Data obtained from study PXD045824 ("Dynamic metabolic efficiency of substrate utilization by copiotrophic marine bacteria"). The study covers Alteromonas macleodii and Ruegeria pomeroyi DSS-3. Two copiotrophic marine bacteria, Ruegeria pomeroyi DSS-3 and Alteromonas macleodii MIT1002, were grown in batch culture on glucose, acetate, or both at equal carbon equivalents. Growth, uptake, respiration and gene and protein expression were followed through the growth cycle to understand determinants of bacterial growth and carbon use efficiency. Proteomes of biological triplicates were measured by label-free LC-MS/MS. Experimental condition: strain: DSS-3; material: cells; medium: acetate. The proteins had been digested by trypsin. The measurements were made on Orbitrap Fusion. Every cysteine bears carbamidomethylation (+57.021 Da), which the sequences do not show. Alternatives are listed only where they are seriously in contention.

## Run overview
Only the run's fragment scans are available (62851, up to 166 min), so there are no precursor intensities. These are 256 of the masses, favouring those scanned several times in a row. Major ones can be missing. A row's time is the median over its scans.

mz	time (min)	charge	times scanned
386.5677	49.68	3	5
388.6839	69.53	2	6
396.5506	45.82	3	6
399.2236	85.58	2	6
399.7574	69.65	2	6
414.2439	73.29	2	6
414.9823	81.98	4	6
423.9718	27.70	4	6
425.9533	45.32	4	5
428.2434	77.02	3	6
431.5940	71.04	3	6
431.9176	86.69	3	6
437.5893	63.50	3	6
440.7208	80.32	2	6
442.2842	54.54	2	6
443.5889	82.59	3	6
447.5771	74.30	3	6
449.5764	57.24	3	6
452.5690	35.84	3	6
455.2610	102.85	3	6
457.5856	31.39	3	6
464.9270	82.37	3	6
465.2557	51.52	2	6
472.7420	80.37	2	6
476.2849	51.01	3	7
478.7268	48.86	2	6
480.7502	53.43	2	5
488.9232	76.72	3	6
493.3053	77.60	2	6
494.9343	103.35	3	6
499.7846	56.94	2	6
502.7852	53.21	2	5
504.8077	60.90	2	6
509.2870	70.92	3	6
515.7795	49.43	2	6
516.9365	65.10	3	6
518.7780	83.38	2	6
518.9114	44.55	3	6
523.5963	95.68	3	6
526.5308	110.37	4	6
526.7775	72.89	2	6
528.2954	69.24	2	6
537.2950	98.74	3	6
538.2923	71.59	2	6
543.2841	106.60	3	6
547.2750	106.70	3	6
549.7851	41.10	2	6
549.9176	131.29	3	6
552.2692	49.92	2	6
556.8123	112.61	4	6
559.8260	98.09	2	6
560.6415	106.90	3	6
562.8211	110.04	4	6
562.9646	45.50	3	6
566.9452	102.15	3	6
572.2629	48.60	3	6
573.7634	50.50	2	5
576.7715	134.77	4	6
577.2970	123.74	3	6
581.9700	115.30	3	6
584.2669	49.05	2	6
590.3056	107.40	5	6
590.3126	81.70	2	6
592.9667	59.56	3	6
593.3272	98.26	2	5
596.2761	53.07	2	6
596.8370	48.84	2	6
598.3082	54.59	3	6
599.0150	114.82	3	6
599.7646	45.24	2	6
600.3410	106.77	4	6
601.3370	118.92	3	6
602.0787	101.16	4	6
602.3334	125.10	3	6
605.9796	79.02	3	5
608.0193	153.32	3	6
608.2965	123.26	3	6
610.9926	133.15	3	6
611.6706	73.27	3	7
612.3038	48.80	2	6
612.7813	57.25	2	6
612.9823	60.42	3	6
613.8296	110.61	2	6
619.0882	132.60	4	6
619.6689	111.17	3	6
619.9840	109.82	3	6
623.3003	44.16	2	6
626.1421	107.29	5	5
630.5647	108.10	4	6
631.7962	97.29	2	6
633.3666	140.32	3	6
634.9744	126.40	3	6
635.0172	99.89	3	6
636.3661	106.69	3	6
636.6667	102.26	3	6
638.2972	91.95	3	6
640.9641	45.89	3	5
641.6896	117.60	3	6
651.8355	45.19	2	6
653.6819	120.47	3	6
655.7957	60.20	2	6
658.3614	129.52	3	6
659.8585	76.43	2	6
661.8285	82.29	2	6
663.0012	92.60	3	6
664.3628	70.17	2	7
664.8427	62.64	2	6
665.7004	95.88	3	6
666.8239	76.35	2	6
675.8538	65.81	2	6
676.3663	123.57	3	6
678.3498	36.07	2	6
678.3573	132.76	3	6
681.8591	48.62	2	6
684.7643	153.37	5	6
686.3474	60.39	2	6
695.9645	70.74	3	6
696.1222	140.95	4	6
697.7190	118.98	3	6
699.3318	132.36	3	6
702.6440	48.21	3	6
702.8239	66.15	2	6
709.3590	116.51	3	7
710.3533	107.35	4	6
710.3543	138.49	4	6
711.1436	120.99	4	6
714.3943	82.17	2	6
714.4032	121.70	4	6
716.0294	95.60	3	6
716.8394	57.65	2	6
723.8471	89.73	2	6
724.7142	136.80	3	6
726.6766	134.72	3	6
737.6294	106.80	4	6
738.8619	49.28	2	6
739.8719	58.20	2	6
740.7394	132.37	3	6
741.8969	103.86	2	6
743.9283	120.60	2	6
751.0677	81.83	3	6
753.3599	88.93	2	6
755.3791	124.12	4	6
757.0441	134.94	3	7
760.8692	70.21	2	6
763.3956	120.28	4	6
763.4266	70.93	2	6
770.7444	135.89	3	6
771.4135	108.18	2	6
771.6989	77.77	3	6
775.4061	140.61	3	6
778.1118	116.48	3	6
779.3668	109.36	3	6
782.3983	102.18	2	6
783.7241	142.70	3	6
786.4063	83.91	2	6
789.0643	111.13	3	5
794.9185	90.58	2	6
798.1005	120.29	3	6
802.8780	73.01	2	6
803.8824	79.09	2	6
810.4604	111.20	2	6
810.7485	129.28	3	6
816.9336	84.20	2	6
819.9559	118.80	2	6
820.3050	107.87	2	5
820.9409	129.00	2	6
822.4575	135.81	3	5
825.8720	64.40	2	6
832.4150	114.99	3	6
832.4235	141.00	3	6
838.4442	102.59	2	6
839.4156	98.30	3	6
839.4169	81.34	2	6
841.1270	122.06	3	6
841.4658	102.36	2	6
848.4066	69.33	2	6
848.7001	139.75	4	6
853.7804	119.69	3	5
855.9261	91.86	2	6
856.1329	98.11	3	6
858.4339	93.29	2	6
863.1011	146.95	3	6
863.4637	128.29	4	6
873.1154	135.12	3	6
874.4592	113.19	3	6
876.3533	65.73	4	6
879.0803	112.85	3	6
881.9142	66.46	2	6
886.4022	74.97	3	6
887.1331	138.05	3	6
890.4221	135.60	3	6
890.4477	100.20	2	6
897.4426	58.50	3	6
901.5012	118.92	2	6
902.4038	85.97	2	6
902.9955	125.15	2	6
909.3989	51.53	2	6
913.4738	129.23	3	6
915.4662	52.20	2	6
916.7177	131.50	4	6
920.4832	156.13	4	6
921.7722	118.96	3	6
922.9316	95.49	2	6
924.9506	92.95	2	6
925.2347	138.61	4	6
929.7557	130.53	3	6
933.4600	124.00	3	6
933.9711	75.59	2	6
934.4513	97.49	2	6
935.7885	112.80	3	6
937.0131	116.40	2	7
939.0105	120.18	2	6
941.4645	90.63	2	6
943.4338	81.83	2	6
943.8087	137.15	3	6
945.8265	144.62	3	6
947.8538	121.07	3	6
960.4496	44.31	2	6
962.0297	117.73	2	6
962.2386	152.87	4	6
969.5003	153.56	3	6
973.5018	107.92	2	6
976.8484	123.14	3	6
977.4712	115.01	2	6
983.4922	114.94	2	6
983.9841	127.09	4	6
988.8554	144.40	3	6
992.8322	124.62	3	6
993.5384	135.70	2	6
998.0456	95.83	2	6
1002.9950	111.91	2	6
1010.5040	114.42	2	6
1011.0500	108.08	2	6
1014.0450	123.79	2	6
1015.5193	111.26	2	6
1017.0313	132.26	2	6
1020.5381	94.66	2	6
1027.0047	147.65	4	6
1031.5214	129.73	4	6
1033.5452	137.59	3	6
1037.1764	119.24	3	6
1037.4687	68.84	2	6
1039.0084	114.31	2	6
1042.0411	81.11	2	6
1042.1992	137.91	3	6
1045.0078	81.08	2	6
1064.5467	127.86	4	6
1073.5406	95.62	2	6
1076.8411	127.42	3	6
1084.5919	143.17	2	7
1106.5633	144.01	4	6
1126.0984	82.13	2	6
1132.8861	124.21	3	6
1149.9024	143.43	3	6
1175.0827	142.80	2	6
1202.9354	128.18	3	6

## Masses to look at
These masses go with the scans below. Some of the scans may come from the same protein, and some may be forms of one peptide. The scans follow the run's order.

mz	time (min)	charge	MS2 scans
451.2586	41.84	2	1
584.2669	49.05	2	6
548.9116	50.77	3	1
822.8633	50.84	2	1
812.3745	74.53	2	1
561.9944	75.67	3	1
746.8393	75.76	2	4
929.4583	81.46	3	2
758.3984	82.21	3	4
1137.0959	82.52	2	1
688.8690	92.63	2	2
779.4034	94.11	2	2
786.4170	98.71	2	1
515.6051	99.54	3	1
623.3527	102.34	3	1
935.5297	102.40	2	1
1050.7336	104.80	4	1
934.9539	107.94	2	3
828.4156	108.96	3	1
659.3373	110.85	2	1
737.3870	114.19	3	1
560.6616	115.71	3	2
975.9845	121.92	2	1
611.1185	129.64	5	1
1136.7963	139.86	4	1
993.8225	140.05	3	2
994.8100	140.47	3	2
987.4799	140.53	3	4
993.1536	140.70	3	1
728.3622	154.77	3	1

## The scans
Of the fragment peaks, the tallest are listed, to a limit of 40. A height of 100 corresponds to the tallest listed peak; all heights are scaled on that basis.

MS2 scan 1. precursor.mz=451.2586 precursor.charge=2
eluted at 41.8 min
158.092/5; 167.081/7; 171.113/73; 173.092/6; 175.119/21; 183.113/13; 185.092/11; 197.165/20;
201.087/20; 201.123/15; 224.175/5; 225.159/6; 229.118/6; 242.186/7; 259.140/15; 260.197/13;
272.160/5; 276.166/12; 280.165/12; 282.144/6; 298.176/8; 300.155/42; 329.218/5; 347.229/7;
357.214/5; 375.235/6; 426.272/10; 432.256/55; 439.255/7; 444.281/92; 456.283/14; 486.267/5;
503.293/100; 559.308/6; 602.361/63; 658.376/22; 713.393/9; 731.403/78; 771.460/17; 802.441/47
Rank 1: VAEVAGVTR - almost certain, 99%
Protein: Lipoprotein releasing system transmembrane protein LolE (lolE, Q5LUD1)
Labelled peaks:
158.092	y1-NH3
171.113	b2
173.092	AE-CO internal
175.119	y1
183.113	VT-H2O internal
201.087	AE internal
201.123	VT internal
229.118	EV internal
259.140	y2-NH3
272.160	a3
276.166	y2
282.144	b3-H2O
300.155	b3
375.235	y3
432.256	y4
486.267	y5-NH3
503.293	y5
602.361	y6
713.393	y7-H2O
731.403	y7
802.441	y8
Probable co-eluting peptide: KIVDPSIK (2+, m/z 450.28): b2 242.186, y2 260.197, y3 347.229, y4 444.281, b4 456.283, y5 559.308, y6 658.376, y7 771.460

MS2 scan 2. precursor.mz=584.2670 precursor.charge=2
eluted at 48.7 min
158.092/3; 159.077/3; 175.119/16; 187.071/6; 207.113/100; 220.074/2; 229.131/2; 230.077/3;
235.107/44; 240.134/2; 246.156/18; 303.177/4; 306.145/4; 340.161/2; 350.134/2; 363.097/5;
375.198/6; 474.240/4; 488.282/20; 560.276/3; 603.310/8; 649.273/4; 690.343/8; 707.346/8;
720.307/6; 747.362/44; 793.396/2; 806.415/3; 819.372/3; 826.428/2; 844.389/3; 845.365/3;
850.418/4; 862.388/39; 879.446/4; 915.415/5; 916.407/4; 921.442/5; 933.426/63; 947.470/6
Rank 1: AYADGSDLEAR - almost certain, 99%
Protein: Alcohol dehydrogenase 2 (SPO2609, Q5LQ86)
Labelled peaks:
158.092	y1-NH3
159.077	AD-CO internal
175.119	y1
187.071	AD internal
207.113	a2
229.131	y2-NH3
235.107	b2
246.156	y2
306.145	b3
350.134	YAD internal
375.198	y3
488.282	y4
603.310	y5
690.343	y6
747.362	y7
845.365	y8-NH3
862.388	y8
915.415	y9-H2O
916.407	y9-NH3
933.426	y9

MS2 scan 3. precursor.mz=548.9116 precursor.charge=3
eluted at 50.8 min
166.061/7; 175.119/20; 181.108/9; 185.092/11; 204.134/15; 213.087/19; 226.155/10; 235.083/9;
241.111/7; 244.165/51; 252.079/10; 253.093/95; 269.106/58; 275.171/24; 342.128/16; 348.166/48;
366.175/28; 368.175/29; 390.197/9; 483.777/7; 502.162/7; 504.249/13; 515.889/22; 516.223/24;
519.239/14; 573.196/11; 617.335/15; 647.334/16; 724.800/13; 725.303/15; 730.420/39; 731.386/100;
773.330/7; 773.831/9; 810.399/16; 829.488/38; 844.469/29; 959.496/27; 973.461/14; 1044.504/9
Rank 1: VPDECAYYKEDAGK - highly likely, 90%
Protein: FAD dependent oxidoreductase/aminomethyl transferase (SPO3396, Q5LN16)
Labelled peaks:
204.134	y2
275.171	y3
390.197	y4
515.889	y13(3+)
516.223	y13(3+) iso1
519.239	y5
647.334	y6
724.800	y12(2+)
725.303	y12(2+) iso1
773.330	y13(2+)
773.831	y13(2+) iso1
810.399	y7
973.461	y8
1044.504	y9
Probable co-eluting peptide: HDIPMSAVAR (2+, m/z 548.78): y1 175.119, b2 253.093, b3 366.175, y7 731.386, y8 844.469, y9 959.496

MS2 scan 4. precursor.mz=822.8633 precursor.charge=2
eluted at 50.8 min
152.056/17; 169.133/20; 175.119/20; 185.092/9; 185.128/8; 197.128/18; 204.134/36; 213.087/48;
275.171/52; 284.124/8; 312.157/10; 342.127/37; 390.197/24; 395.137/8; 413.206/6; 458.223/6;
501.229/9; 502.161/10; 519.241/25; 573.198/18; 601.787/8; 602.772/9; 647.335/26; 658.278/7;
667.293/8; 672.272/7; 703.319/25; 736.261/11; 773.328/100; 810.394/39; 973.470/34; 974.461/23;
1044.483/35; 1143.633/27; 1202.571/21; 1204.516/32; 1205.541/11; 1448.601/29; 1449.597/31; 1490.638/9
The same neutral mass as scan 3, at another charge and at about the same time. Shared peaks include that scan's y3, y4, y5, y6, y7, y8, y9 and y13(2+).
Rank 1: VPDECAYYKEDAGK - almost certain, 99%
Protein: FAD dependent oxidoreductase/aminomethyl transferase (SPO3396, Q5LN16)
Labelled peaks:
169.133	a2
185.092	PD-CO internal
197.128	b2
204.134	y2
213.087	PD internal
275.171	y3
312.157	b3
342.127	PDE internal
390.197	y4
395.137	CAY internal
501.229	y5-H2O
502.161	PDEC internal
519.241	y5
573.198	PDECA internal
602.772	y10(2+)
647.335	y6
658.278	y11-H2O(2+)
667.293	y11(2+)
672.272	b6
736.261	PDECAY internal
773.328	y13(2+)
810.394	y7
973.470	y8
1044.483	y9
1204.516	y10
1448.601	y12
1449.597	y12 iso1

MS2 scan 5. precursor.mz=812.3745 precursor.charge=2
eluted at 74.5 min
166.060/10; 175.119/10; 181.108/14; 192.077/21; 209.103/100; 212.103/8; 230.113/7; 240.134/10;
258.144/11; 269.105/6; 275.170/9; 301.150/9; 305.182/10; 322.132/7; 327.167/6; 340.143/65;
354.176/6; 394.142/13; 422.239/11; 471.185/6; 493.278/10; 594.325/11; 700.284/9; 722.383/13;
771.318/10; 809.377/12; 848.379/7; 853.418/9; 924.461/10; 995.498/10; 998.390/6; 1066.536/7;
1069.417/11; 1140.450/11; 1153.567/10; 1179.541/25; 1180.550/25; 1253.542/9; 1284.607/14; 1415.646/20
Rank 1: AHMMSAAAMGATAFQK - almost certain, 99%
Protein: Alcohol dehydrogenase 2 (SPO2609, Q5LQ86)
Labelled peaks:
181.108	a2
209.103	b2
258.144	y2-NH3
269.105	HM internal
275.170	y2
322.132	b3-H2O
340.143	b3
422.239	y3
471.185	b4
493.278	y4
594.325	y5
700.284	b7
722.383	y7
853.418	y8
924.461	y9
995.498	y10
1066.536	y11
1153.567	y12
1284.607	y13
1415.646	y14
Probable co-eluting peptide: ATGAAAPSWPYSDTAR (2+, m/z 811.38): y1 175.119, b3 230.113, b4 301.150, y7 809.377, y10 1179.541

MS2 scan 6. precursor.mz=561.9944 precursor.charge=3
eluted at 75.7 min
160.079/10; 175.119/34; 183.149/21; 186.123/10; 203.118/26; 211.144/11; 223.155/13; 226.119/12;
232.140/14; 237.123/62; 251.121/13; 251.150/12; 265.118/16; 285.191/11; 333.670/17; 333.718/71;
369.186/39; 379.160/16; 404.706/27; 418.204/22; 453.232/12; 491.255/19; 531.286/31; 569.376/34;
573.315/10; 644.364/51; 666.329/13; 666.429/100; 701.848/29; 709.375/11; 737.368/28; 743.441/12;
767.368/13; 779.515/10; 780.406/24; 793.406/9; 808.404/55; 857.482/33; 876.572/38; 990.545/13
Rank 1: HRAETAAAPLPPLLAR - highly likely, 90%
Protein: DUF58 domain-containing protein (SPO0138, Q5LWS9)
Labelled peaks:
175.119	y1
183.149	PL-CO internal
211.144	PL internal
285.191	y5(2+)
333.670	b6(2+)
333.718	y6(2+)
369.186	b7(2+)
404.706	b8(2+)
453.232	b9(2+)
569.376	y5
666.329	b6
666.429	y6
709.375	a7
737.368	b7
779.515	y7
780.406	a8
808.404	b8
876.572	y8

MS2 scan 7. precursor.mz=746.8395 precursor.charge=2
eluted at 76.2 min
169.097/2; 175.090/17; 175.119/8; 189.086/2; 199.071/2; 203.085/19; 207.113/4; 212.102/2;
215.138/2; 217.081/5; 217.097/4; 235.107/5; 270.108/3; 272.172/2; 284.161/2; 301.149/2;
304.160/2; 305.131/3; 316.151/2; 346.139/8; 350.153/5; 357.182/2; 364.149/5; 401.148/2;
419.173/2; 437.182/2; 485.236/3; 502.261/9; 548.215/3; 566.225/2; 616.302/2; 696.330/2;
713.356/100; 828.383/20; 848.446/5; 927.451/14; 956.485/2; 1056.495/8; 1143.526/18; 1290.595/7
Rank 1: AMFSEVDPNPTER - almost certain, 99%
Protein: Alcohol dehydrogenase 2 (SPO2609, Q5LQ86)
Labelled peaks:
175.090	a2
175.119	y1
189.086	SE-CO internal
199.071	SE-H2O internal
203.085	b2
207.113	FS-CO internal
212.102	PN internal
217.081	SE internal
217.097	FS-H2O internal
235.107	FS internal
304.160	y2
316.151	SEV internal
346.139	FSE-H2O internal
350.153	b3
357.182	y6(2+)
364.149	FSE internal
419.173	b4-H2O
437.182	b4
485.236	y4-NH3
502.261	y4
548.215	b5-H2O
566.225	b5
616.302	y5
696.330	y6-NH3
713.356	y6
828.383	y7
927.451	y8
1056.495	y9
1143.526	y10
1290.595	y11

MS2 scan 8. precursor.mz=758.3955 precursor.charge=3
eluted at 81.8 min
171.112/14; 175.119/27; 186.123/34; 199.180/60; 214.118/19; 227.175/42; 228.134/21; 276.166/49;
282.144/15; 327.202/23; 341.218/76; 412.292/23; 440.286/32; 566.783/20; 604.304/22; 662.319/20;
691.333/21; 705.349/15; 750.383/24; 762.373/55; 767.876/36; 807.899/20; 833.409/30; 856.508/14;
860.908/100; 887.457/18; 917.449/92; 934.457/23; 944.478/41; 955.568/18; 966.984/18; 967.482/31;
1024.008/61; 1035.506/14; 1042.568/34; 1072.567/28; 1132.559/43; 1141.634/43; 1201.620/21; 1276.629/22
Rank 1: ADPAGIHPIVAVPTTAGTGSEVGR - highly likely, 90%
Protein: Alcohol dehydrogenase 2 (SPO2609, Q5LQ86)
Labelled peaks:
175.119	y1
566.783	y12(2+)
604.304	y6
662.319	b7
705.349	y7
762.373	y8
833.409	y9
934.457	y10
1035.506	y11
1042.568	b11
1132.559	y12
1141.634	b12

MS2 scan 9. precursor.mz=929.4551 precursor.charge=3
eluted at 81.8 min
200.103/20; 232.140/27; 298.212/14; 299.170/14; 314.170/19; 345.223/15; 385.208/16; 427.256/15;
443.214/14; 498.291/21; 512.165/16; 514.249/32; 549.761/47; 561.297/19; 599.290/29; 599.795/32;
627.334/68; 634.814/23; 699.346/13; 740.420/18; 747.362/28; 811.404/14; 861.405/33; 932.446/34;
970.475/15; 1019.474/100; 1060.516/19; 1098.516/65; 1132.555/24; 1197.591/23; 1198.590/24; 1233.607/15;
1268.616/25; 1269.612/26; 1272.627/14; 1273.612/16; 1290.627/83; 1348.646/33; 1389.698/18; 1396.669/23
Rank 1: no reliable match
Seems to contain ions of: AASRPVNDSAEVAQVGTISANGESEIGR (3+, m/z 929.13): y2 232.140, y3 345.223, y5 561.297, y7 747.362, b8 811.404, y8 861.405, y9 932.446, y10 1019.474, b11 1098.516, y11 1132.555, b12 1197.591, y12 1233.607, b13 1268.616, y13 1290.627, y14 1389.698

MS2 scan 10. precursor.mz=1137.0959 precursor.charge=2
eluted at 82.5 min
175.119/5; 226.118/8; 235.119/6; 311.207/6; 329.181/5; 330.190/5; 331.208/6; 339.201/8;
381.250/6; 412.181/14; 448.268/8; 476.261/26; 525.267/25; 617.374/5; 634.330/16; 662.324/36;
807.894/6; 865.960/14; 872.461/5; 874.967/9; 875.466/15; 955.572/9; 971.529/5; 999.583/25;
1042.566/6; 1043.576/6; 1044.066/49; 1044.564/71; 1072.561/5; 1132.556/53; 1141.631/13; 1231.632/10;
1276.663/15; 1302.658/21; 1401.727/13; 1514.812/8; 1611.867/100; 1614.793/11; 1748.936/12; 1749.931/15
Same neutral mass as scan 8, in a different charge state. Recurring here: scan 8's b7, b11, b12, y1 and y12.
Rank 1: ADPAGIHPIVAVPTTAGTGSEVGR - highly likely, 90%
Protein: Alcohol dehydrogenase 2 (SPO2609, Q5LQ86)
Labelled peaks:
175.119	y1
226.118	PAG internal
235.119	HP internal
331.208	y3
339.201	PAGI internal
381.250	PIVA internal
412.181	b5
476.261	PAGIH internal
525.267	b6
634.330	a7
662.324	b7
865.960	y18-H2O(2+)
872.461	b9
874.967	y18(2+)
875.466	y18(2+) iso1
971.529	b10
1042.566	b11
1043.576	b11 iso1
1044.066	y22(2+)
1044.564	y22(2+) iso1
1132.556	y12
1141.631	b12
1231.632	y13
1302.658	y14
1401.727	y15
1514.812	y16
1611.867	y17
1748.936	y18
1749.931	y18 iso1

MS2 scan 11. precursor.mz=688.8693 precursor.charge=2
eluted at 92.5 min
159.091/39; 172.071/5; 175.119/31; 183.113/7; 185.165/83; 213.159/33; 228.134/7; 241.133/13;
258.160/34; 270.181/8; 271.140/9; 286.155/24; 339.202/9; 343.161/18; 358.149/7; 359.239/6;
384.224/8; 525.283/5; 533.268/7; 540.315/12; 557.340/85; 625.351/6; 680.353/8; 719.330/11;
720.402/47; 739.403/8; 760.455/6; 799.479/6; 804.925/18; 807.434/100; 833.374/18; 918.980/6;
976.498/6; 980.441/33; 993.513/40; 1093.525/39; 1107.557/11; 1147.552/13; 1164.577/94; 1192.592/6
Rank 1: LVGNWSYPTAIR - almost certain, 99%
Protein: Alcohol dehydrogenase 2 (SPO2609, Q5LQ86)
Labelled peaks:
159.091	imm. W
172.071	GN internal
175.119	y1
185.165	a2
213.159	b2
270.181	b3
271.140	VGN internal
358.149	GNW internal
359.239	y3
384.224	b4
540.315	y5-NH3
557.340	y5
680.353	parent-NH3(2+)
720.402	y6
807.434	y7
993.513	y8
1107.557	y9
1147.552	y10-NH3
1164.577	y10
Probable co-eluting peptide: WVIFNGEAEASR (2+, m/z 689.84): b2 286.155, y5 533.268, y7 719.330, y8 833.374, y9 980.441, y10 1093.525, y11 1192.592

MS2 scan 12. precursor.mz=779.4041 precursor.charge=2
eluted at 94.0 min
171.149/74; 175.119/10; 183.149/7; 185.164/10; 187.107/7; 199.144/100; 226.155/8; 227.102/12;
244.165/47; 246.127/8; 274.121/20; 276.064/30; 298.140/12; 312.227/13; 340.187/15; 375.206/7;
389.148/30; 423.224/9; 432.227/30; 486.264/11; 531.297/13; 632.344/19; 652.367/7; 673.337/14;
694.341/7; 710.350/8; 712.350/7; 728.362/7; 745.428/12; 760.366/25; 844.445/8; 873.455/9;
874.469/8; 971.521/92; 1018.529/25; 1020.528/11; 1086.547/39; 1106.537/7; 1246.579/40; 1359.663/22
Rank 1: VVICDPELTVGMPK - almost certain, 99%
Protein: Alcohol dehydrogenase 2 (SPO2609, Q5LQ86)
Labelled peaks:
171.149	a2
199.144	b2
226.155	y2-H2O
227.102	PE internal
244.165	y2
246.127	IC-CO internal
274.121	IC internal
276.064	CD internal
312.227	b3
340.187	PEL internal
375.206	y3
389.148	ICD internal
432.227	y4
486.264	y9(2+)
531.297	y5
632.344	y6
745.428	y7
874.469	y8
971.521	y9
1086.547	y10
1246.579	y11
1359.663	y12

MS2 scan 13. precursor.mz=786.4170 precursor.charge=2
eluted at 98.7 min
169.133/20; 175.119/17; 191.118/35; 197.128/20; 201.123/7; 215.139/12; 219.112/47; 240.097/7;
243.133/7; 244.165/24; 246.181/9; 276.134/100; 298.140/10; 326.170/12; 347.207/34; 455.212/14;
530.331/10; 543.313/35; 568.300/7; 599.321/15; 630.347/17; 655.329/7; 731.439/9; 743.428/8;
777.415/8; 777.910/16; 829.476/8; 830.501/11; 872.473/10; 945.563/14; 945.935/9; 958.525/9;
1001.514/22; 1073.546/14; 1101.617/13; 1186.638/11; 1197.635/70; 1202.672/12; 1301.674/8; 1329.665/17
Rank 1: AFGVPVEELSPAEVK - almost certain, 99%
Protein: FAD dependent oxidoreductase/aminomethyl transferase (SPO3396, Q5LN16)
Labelled peaks:
169.133	VP-CO internal
191.118	a2
197.128	VP internal
201.123	LS internal
215.139	EL-CO internal
219.112	b2
243.133	EL internal
246.181	y2
276.134	b3
298.140	PAE internal
326.170	PVE internal
455.212	PVEE internal
543.313	y5
568.300	PVEEL internal
599.321	y11(2+)
630.347	y6
655.329	PVEELS internal
743.428	y7
777.415	parent-H2O(2+)
777.910	parent-NH3(2+)
872.473	y8
1001.514	y9

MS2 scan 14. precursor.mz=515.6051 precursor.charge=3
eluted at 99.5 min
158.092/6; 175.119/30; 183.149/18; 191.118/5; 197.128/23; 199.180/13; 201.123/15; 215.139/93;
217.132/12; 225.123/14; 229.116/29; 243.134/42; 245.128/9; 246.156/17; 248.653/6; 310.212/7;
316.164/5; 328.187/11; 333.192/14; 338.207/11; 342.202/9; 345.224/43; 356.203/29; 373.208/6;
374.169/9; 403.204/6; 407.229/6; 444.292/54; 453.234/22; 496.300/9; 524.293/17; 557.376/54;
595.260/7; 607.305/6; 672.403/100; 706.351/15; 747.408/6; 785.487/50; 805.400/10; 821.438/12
Rank 1: ARQPAPFAPFEWK - highly likely, 90%
Protein: Lipoprotein releasing system transmembrane protein LolE (lolE, Q5LUD1)
Labelled peaks:
316.164	y2-NH3
333.192	y2
356.203	b3
496.300	a5
524.293	b5
706.351	y5
821.438	b8-H2O
Probable co-eluting peptide: ELIDLVVAR (2+, m/z 514.31): y1 175.119, b2 243.134, y2 246.156, y3 345.224, y4 444.292, y5 557.376, y6 672.403, y7 785.487

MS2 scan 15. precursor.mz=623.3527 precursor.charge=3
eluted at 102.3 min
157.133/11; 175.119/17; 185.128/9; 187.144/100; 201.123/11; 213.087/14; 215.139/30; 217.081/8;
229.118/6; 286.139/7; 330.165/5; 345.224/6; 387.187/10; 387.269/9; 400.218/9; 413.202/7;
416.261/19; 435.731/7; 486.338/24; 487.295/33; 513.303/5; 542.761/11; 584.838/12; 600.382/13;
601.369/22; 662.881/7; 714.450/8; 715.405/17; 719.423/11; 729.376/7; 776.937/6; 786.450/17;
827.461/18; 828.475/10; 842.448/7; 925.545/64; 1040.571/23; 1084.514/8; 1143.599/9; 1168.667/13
Rank 1: TLTDLGVKDPNLDVLVR - almost certain, 99%
Protein: Alcohol dehydrogenase 2 (SPO2609, Q5LQ86)
Labelled peaks:
175.119	y1
187.144	a2
201.123	DL-CO internal
213.087	DP internal
215.139	b2
217.081	TD internal
229.118	DL internal
286.139	DLG internal
330.165	LTD internal
387.187	TDLG internal
387.269	y3
400.218	GVKD internal
413.202	b4-H2O
486.338	y4
584.838	y10(2+)
601.369	y5
662.881	y12(2+)
714.450	y6
719.423	y13(2+)
776.937	y14(2+)
827.461	y15(2+)
828.475	b8
925.545	y8
1168.667	y10
Probable co-eluting peptide: IAPDLSKDEIADIAAVAR (3+, m/z 623.34): b2 185.128, y3 345.224, y4 416.261, y5 487.295, y6 600.382, y7 715.405, y8 786.450, y11 1143.599

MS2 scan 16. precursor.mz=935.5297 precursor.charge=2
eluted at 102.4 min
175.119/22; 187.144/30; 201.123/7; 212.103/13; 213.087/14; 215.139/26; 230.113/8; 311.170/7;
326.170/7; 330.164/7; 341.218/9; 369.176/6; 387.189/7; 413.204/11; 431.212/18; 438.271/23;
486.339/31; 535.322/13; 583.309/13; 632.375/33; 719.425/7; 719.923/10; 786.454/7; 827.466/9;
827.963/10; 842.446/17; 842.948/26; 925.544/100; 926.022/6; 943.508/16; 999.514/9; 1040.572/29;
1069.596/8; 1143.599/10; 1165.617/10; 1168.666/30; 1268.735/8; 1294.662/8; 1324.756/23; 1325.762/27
Rank 1: TLTDLGVKDPNLDVLVR isolated at M+2 - almost certain, 99%
Protein: Alcohol dehydrogenase 2 (SPO2609, Q5LQ86)
Labelled peaks:
175.119	y1
187.144	a2
212.103	PN internal
213.087	DP internal
215.139	b2
330.164	LTD internal
387.189	TDLG internal
413.204	b4-H2O
431.212	b4
486.339	y4
583.309	b6-H2O
719.425	y13(2+)
719.923	y13(2+) iso1
827.466	y15(2+)
827.963	y15(2+) iso1
925.544	y8
926.022	parent-NH3(2+)
943.508	b9
1168.666	y10
1324.756	y12
1325.762	y12 iso1

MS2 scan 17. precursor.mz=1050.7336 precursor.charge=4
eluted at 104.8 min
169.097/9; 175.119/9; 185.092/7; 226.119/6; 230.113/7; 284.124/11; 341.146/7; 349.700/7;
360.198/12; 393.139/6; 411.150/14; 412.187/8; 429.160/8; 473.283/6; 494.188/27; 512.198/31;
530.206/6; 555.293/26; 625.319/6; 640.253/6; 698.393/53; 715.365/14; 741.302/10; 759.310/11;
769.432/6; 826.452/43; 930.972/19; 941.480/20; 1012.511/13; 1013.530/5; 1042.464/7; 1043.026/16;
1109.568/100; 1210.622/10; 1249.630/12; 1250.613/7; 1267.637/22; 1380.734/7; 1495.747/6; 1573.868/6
Rank 1: unassigned

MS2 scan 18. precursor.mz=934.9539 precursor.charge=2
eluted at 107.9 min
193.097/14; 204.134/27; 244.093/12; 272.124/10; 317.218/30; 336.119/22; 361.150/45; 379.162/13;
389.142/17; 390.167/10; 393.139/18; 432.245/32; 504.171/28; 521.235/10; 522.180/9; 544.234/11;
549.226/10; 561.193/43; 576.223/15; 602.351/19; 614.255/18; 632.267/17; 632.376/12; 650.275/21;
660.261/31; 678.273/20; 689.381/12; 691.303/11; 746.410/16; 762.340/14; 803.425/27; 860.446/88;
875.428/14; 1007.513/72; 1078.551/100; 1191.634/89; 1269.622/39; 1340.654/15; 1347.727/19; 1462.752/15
Rank 1: EGGYDGVIAFGGGSGLDLGK - almost certain, 99%
Protein: Alcohol dehydrogenase 2 (SPO2609, Q5LQ86)
Labelled peaks:
204.134	y2
244.093	b3
272.124	DGV internal
317.218	y3
336.119	GYD internal
389.142	b4-H2O
393.139	GGYD internal
432.245	y4
504.171	b5-H2O
522.180	b5
561.193	b6-H2O
602.351	y6
650.275	a7
660.261	b7-H2O
678.273	b7
689.381	y7
746.410	y8
803.425	y9
860.446	y10
1007.513	y11
1078.551	y12
1191.634	y13
1347.727	y15
1462.752	y16

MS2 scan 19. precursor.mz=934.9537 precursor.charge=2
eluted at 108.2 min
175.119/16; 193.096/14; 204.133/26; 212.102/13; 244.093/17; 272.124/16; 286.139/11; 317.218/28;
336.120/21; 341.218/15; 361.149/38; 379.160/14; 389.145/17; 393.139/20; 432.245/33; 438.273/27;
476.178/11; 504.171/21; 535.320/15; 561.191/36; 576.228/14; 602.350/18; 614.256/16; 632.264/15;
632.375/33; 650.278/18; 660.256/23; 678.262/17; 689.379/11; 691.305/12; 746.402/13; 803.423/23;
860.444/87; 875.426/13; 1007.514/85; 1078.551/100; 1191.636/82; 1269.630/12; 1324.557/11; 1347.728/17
The same precursor as scan 18 and at about the same time. Shared peaks include scan 18's y7, y8, y9, y10, y11, y12, y13 and y15.
Rank 1: EGGYDGVIAFGGGSGLDLGK - almost certain, 99%
Protein: Alcohol dehydrogenase 2 (SPO2609, Q5LQ86)
Labelled peaks:
204.133	y2
244.093	b3
272.124	DGV internal
286.139	GLD internal
317.218	y3
336.120	GYD internal
341.218	GVIA internal
389.145	b4-H2O
393.139	GGYD internal
432.245	y4
504.171	b5-H2O
561.191	b6-H2O
602.350	y6
660.256	b7-H2O
689.379	y7
746.402	y8
803.423	y9
860.444	y10
1007.514	y11
1078.551	y12
1191.636	y13
1347.728	y15

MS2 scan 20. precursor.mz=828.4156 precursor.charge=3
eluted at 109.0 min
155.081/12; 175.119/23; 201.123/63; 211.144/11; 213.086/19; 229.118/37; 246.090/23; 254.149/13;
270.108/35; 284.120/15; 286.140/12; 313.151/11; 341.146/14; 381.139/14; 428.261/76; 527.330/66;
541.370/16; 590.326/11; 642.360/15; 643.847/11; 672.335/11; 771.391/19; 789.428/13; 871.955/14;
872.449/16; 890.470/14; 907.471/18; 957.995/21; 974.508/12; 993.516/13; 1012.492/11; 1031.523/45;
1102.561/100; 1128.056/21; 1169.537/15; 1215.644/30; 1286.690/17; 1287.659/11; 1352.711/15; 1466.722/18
Rank 1: VEGPDATAYLNHIAGGQFDVPVGR - almost certain, 99%
Protein: FAD dependent oxidoreductase/aminomethyl transferase (SPO3396, Q5LN16)
Labelled peaks:
155.081	GP internal
175.119	y1
201.123	a2
213.086	PD internal
229.118	b2
254.149	PVG internal
270.108	GPD internal
286.140	b3
341.146	GPDA internal
428.261	y4
527.330	y5
642.360	y6
789.428	y7
871.955	y16(2+)
872.449	y16(2+) iso1
907.471	y17(2+)
957.995	y18(2+)
974.508	y9
993.516	y19(2+)
1031.523	y10
1102.561	y11
1128.056	y22(2+)
1215.644	y12
1352.711	y13
Probable co-eluting peptide: RIDGTEVPLLTPWIGKDGTVASR (3+, m/z 827.79): y6 590.326, b6 672.335, y9 890.470, y12 1286.690

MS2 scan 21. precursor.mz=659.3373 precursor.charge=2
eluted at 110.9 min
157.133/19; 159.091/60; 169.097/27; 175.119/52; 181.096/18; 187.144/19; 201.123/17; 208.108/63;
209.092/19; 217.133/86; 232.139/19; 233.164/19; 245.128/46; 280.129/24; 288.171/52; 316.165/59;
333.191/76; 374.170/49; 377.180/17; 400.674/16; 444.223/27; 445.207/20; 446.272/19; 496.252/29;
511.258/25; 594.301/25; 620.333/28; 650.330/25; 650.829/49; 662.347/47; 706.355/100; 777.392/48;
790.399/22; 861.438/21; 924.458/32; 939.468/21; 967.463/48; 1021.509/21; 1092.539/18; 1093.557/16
Rank 1: QPAPFAPFEWK - almost certain, 99%
Protein: Lipoprotein releasing system transmembrane protein LolE (lolE, Q5LUD1)
Labelled peaks:
159.091	imm. W
169.097	PA internal
208.108	b2-H2O
209.092	b2-NH3
217.133	PF-CO internal
245.128	PF internal
280.129	b3-NH3
316.165	y2-NH3
333.191	y2
374.170	PFE internal
377.180	b4-NH3
444.223	y3-H2O
445.207	y3-NH3
511.258	y8(2+)
594.301	b6-H2O
650.330	parent-H2O(2+)
706.355	y5
777.392	y6
924.458	y7
967.463	b9-H2O
1021.509	y8
1092.539	y9

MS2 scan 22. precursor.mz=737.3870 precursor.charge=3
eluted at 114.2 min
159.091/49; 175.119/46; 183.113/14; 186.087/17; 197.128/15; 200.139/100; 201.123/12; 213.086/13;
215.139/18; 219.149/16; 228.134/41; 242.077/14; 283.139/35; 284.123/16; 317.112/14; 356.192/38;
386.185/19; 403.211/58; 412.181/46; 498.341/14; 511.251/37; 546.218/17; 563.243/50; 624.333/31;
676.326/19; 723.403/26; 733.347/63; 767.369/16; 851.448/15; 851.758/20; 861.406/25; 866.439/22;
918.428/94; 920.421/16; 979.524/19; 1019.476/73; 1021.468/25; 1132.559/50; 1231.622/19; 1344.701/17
Rank 1: NIQPGQEVLVLTGQGLCPMR - almost certain, 99%
Protein: Abasic site processing protein (SPO0436, Q5LWA6)
Labelled peaks:
175.119	y1
186.087	GQ internal
197.128	LT-H2O internal
200.139	a2
215.139	LT internal
228.134	b2
283.139	QPG internal
356.192	b3
386.185	y3-NH3
403.211	y3
412.181	PGQE internal
511.251	PGQEV internal
546.218	y4-NH3
563.243	y4
624.333	PGQEVL internal
676.326	y5
733.347	y6
767.369	b7
861.406	y7
866.439	b8
918.428	y8
979.524	b9
1019.476	y9
1132.559	y10
1231.622	y11
1344.701	y12

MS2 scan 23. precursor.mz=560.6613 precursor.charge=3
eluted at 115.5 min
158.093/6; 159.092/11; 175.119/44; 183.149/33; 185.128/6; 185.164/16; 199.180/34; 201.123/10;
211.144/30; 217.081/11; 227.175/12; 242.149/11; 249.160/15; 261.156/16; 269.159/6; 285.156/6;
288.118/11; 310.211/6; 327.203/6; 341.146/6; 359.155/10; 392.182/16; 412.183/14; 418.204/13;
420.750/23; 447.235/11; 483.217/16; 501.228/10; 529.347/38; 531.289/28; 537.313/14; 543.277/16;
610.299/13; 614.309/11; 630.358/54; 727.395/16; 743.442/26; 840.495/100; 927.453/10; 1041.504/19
Rank 1: LISEAAAALPLVLQDR - almost certain, 99%
Protein: Portal protein, HK97 family (SPO2264, Q5LR66)
Labelled peaks:
158.093	y1-NH3
175.119	y1
183.149	LP-CO internal
185.128	AL internal
199.180	a2
201.123	IS internal
211.144	LP internal
217.081	SE internal
227.175	b2
242.149	LQ internal
285.156	AAAA internal
288.118	SEA internal
310.211	PLV internal
327.203	AAAL internal
359.155	SEAA internal
418.204	y3
420.750	y7(2+)
531.289	y4
630.358	y5
727.395	b8
743.442	y6

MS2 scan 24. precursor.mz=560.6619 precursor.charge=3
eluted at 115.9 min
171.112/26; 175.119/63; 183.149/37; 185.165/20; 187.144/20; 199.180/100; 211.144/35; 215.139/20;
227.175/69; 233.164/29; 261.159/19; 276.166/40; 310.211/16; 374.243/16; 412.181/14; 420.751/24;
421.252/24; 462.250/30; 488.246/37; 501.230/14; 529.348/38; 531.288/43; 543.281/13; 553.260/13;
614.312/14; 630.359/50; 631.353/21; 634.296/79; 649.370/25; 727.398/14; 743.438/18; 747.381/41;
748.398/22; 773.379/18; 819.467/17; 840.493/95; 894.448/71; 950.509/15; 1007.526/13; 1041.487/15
Same precursor as scan 23 and at about the same time. Recurring here: that scan's b2, b8, y1, y4, y5, y6 and y7(2+).
Rank 1: LISEAAAALPLVLQDR - highly likely, 90%
Protein: Portal protein, HK97 family (SPO2264, Q5LR66)
Labelled peaks:
175.119	y1
199.180	a2
227.175	b2
310.211	PLV internal
420.751	y7(2+)
421.252	y7(2+) iso1
531.288	y4
630.359	y5
727.398	b8
743.438	y6
840.493	parent(2+)
Probable co-eluting peptide: ILFLGDVMGR (2+, m/z 560.81): b3 374.243, y4 462.250, y6 634.296, y7 747.381, y8 894.448

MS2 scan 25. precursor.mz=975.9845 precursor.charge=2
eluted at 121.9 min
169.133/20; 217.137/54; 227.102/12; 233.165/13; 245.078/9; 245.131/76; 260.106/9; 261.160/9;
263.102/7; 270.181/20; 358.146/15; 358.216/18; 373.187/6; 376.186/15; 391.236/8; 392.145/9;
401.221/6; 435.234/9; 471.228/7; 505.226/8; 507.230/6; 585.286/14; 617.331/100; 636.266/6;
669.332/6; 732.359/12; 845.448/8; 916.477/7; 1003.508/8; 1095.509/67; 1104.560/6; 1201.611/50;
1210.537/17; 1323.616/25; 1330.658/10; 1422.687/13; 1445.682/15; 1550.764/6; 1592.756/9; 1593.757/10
Rank 1: GVLMQVLDPAEESFPYR - almost certain, 99%
Protein: DUF58 domain-containing protein (SPO0138, Q5LWS9)
Labelled peaks:
270.181	b3
373.187	LMQ internal
401.221	b4
435.234	y3
669.332	y5
1095.509	y9
1210.537	y10
1323.616	y11
1422.687	y12
Probable co-eluting peptide: IMLFDEPTSALDPEMIK (2+, m/z 975.48): b2 245.131, b3 358.216, y3 391.236, y5 617.331, y6 732.359, y7 845.448, y8 916.477, y9 1003.508, y10 1104.560, y11 1201.611, y12 1330.658, y13 1445.682, y14 1592.756

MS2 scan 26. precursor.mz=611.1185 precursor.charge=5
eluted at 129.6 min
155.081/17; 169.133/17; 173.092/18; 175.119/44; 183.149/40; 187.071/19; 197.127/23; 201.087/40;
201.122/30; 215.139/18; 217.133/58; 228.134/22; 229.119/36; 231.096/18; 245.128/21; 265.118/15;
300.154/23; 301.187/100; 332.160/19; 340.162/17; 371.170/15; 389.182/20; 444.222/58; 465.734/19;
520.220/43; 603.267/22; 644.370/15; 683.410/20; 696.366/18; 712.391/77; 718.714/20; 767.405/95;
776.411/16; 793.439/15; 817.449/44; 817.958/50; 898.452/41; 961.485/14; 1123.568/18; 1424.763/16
Rank 1: none found

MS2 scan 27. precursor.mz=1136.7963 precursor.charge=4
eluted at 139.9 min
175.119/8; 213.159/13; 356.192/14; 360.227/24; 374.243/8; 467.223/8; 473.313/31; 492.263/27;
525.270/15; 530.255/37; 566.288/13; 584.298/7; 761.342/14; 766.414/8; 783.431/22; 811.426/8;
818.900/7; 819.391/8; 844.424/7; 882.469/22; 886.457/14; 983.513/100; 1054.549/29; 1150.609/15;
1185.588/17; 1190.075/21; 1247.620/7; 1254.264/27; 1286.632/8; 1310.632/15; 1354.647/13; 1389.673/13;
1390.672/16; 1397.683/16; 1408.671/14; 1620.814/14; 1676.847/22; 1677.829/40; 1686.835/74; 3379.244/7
Rank 1: no reliable match

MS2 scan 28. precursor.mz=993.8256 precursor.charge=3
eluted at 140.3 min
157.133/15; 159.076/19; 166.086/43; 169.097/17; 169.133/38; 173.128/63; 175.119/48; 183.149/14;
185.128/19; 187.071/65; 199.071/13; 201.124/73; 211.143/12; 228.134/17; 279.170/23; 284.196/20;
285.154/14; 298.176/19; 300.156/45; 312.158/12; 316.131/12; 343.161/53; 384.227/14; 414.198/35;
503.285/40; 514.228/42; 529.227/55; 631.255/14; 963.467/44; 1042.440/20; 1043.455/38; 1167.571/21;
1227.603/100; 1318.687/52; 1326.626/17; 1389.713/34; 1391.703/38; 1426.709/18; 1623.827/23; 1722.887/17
Rank 1: DALNDPSTGGNPVTM[+15.9949]TAENTRPLLESLF isolated at M+3 - highly likely, 90%
Protein: Alcohol dehydrogenase 2 (SPO2609, Q5LQ86)
Labelled peaks:
159.076	a2
166.086	y1
187.071	b2
279.170	y2
298.176	PVT internal
300.156	b3
343.161	LND internal
414.198	b4
514.228	PSTGGN internal
529.227	b5
1042.440	b11
1167.571	y22-NH3(2+)

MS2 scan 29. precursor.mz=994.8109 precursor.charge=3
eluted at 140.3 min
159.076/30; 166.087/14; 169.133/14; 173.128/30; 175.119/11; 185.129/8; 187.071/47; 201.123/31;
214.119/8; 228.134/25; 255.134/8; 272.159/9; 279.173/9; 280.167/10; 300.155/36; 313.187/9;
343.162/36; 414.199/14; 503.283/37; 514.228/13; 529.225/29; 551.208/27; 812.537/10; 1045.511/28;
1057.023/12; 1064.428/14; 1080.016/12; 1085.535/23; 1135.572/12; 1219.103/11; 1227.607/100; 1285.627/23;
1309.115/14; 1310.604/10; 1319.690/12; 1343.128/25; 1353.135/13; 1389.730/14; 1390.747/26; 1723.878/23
Rank 1: unidentified

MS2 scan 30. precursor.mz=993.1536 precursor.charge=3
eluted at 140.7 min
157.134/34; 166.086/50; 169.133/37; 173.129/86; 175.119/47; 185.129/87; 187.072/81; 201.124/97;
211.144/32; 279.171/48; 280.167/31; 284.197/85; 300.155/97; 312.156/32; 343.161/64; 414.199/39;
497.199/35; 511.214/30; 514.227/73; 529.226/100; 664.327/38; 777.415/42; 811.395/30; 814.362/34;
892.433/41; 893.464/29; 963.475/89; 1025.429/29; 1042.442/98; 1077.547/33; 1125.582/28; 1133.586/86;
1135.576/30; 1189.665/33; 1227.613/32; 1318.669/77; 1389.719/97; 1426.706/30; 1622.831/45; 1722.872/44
Rank 1: DALNDPSTGGNPVTM[+15.9949]TAENTRPLLESLF isolated at M+1 - highly likely, 90%
Protein: Alcohol dehydrogenase 2 (SPO2609, Q5LQ86)
Labelled peaks:
166.086	y1
187.072	b2
279.171	y2
300.155	b3
343.161	LND internal
414.199	b4
511.214	b5-H2O
514.227	PSTGGN internal
529.226	b5
814.362	b8
1025.429	b11-NH3
1042.442	b11
1189.665	y10

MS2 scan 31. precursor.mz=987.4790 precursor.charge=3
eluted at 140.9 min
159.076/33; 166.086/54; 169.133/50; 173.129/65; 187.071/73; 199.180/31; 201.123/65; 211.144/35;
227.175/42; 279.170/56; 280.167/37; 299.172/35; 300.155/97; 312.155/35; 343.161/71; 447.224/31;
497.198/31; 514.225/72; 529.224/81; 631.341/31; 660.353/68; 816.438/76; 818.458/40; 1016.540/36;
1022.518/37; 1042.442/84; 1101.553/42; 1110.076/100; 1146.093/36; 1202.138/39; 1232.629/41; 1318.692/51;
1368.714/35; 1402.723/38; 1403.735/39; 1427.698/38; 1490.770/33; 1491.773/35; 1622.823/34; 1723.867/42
Rank 1: DALNDPSTGGNPVTMTAENTRPLLESLF - highly likely, 90%
Protein: Alcohol dehydrogenase 2 (SPO2609, Q5LQ86)
Labelled peaks:
159.076	a2
166.086	y1
187.071	b2
279.170	y2
299.172	ALN internal
300.155	b3
343.161	LND internal
514.225	PSTGGN internal
529.224	b5
818.458	y7
1042.442	b11
1318.692	y11
1490.770	y13
1491.773	y13 iso1

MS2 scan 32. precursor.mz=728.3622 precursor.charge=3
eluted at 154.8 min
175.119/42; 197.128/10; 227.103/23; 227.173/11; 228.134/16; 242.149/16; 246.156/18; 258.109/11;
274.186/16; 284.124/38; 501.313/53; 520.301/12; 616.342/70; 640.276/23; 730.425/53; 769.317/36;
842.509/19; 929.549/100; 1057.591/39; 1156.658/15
Rank 1: [-17.0265]-QFPEGPMQEVQSLLDNIVR - highly likely, 90%
Protein: DUF302 domain-containing protein (SPO3273, Q5LND8)
Labelled peaks:
175.119	y1
227.103	PE internal
227.173	LL internal
228.134	VQ internal
258.109	QE internal
274.186	y2
284.124	PEG internal
501.313	y4
520.301	y9-H2O(2+)
616.342	y5
640.276	PEGPMQ internal
842.509	y7
929.549	y8
1057.591	y9
1156.658	y10

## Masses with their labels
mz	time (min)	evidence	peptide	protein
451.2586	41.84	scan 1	VAEVAGVTR	lolE
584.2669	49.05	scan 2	AYADGSDLEAR	Alcohol dehydrogenase 2 (Q5LQ86)
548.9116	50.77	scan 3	VPDECAYYKEDAGK	FAD dependent oxidoreductase/aminomethyl transferase (Q5LN16)
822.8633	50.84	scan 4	VPDECAYYKEDAGK	FAD dependent oxidoreductase/aminomethyl transferase (Q5LN16)
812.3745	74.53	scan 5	AHMMSAAAMGATAFQK	Alcohol dehydrogenase 2 (Q5LQ86)
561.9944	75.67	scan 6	HRAETAAAPLPPLLAR	DUF58 domain-containing protein (Q5LWS9)
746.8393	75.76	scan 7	AMFSEVDPNPTER	Alcohol dehydrogenase 2 (Q5LQ86)
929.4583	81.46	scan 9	unknown	-
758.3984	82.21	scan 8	ADPAGIHPIVAVPTTAGTGSEVGR	Alcohol dehydrogenase 2 (Q5LQ86)
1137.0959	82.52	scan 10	ADPAGIHPIVAVPTTAGTGSEVGR	Alcohol dehydrogenase 2 (Q5LQ86)
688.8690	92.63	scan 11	LVGNWSYPTAIR	Alcohol dehydrogenase 2 (Q5LQ86)
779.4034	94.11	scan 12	VVICDPELTVGMPK	Alcohol dehydrogenase 2 (Q5LQ86)
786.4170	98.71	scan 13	AFGVPVEELSPAEVK	FAD dependent oxidoreductase/aminomethyl transferase (Q5LN16)
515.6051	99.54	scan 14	ARQPAPFAPFEWK	lolE
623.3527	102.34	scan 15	TLTDLGVKDPNLDVLVR	Alcohol dehydrogenase 2 (Q5LQ86)
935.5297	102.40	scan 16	TLTDLGVKDPNLDVLVR isolated at M+2	Alcohol dehydrogenase 2 (Q5LQ86)
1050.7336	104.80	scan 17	unknown	-
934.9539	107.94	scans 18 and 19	EGGYDGVIAFGGGSGLDLGK	Alcohol dehydrogenase 2 (Q5LQ86)
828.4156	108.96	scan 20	VEGPDATAYLNHIAGGQFDVPVGR	FAD dependent oxidoreductase/aminomethyl transferase (Q5LN16)
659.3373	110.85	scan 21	QPAPFAPFEWK	lolE
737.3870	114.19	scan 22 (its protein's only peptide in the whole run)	NIQPGQEVLVLTGQGLCPMR	Abasic site processing protein (Q5LWA6) (rests on one peptide)
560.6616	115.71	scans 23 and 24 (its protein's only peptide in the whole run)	LISEAAAALPLVLQDR	Portal protein, HK97 family (Q5LR66) (rests on one peptide)
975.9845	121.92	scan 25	GVLMQVLDPAEESFPYR	DUF58 domain-containing protein (Q5LWS9)
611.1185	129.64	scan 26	unknown	-
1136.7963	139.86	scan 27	unknown	-
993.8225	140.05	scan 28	DALNDPSTGGNPVTM[+15.9949]TAENTRPLLESLF isolated at M+3	Alcohol dehydrogenase 2 (Q5LQ86)
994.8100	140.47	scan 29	unknown	-
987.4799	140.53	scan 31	DALNDPSTGGNPVTMTAENTRPLLESLF	Alcohol dehydrogenase 2 (Q5LQ86)
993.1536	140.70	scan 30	DALNDPSTGGNPVTM[+15.9949]TAENTRPLLESLF isolated at M+1	Alcohol dehydrogenase 2 (Q5LQ86)
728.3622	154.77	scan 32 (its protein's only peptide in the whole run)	[-17.0265]-QFPEGPMQEVQSLLDNIVR	DUF302 domain-containing protein (Q5LND8) (rests on one peptide)

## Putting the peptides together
- Scans 1, 14 and 21: 3 peptides of Lipoprotein releasing system transmembrane protein LolE (lolE, Q5LUD1). These scans cover residues 21-33 and 119-127 of its 447 residues.
- Scans 2, 5, 7, 8, 10, 11, 12, 15, 16, 18, 19, 28, 30 and 31: 9 peptides of Alcohol dehydrogenase 2 (SPO2609, Q5LQ86). These scans cover residues 3-14, 64-76, 87-106, 131-154, 178-191, 236-262 and 337-381 of its 381 residues.
- Scans 3, 4, 13 and 20: 3 peptides of FAD dependent oxidoreductase/aminomethyl transferase (SPO3396, Q5LN16). These scans cover residues 114-128, 253-266 and 499-522 of its 816 residues.
- Scans 6 and 25: 2 peptides of DUF58 domain-containing protein (SPO0138, Q5LWS9). These scans cover residues 9-24 and 202-218 of its 291 residues.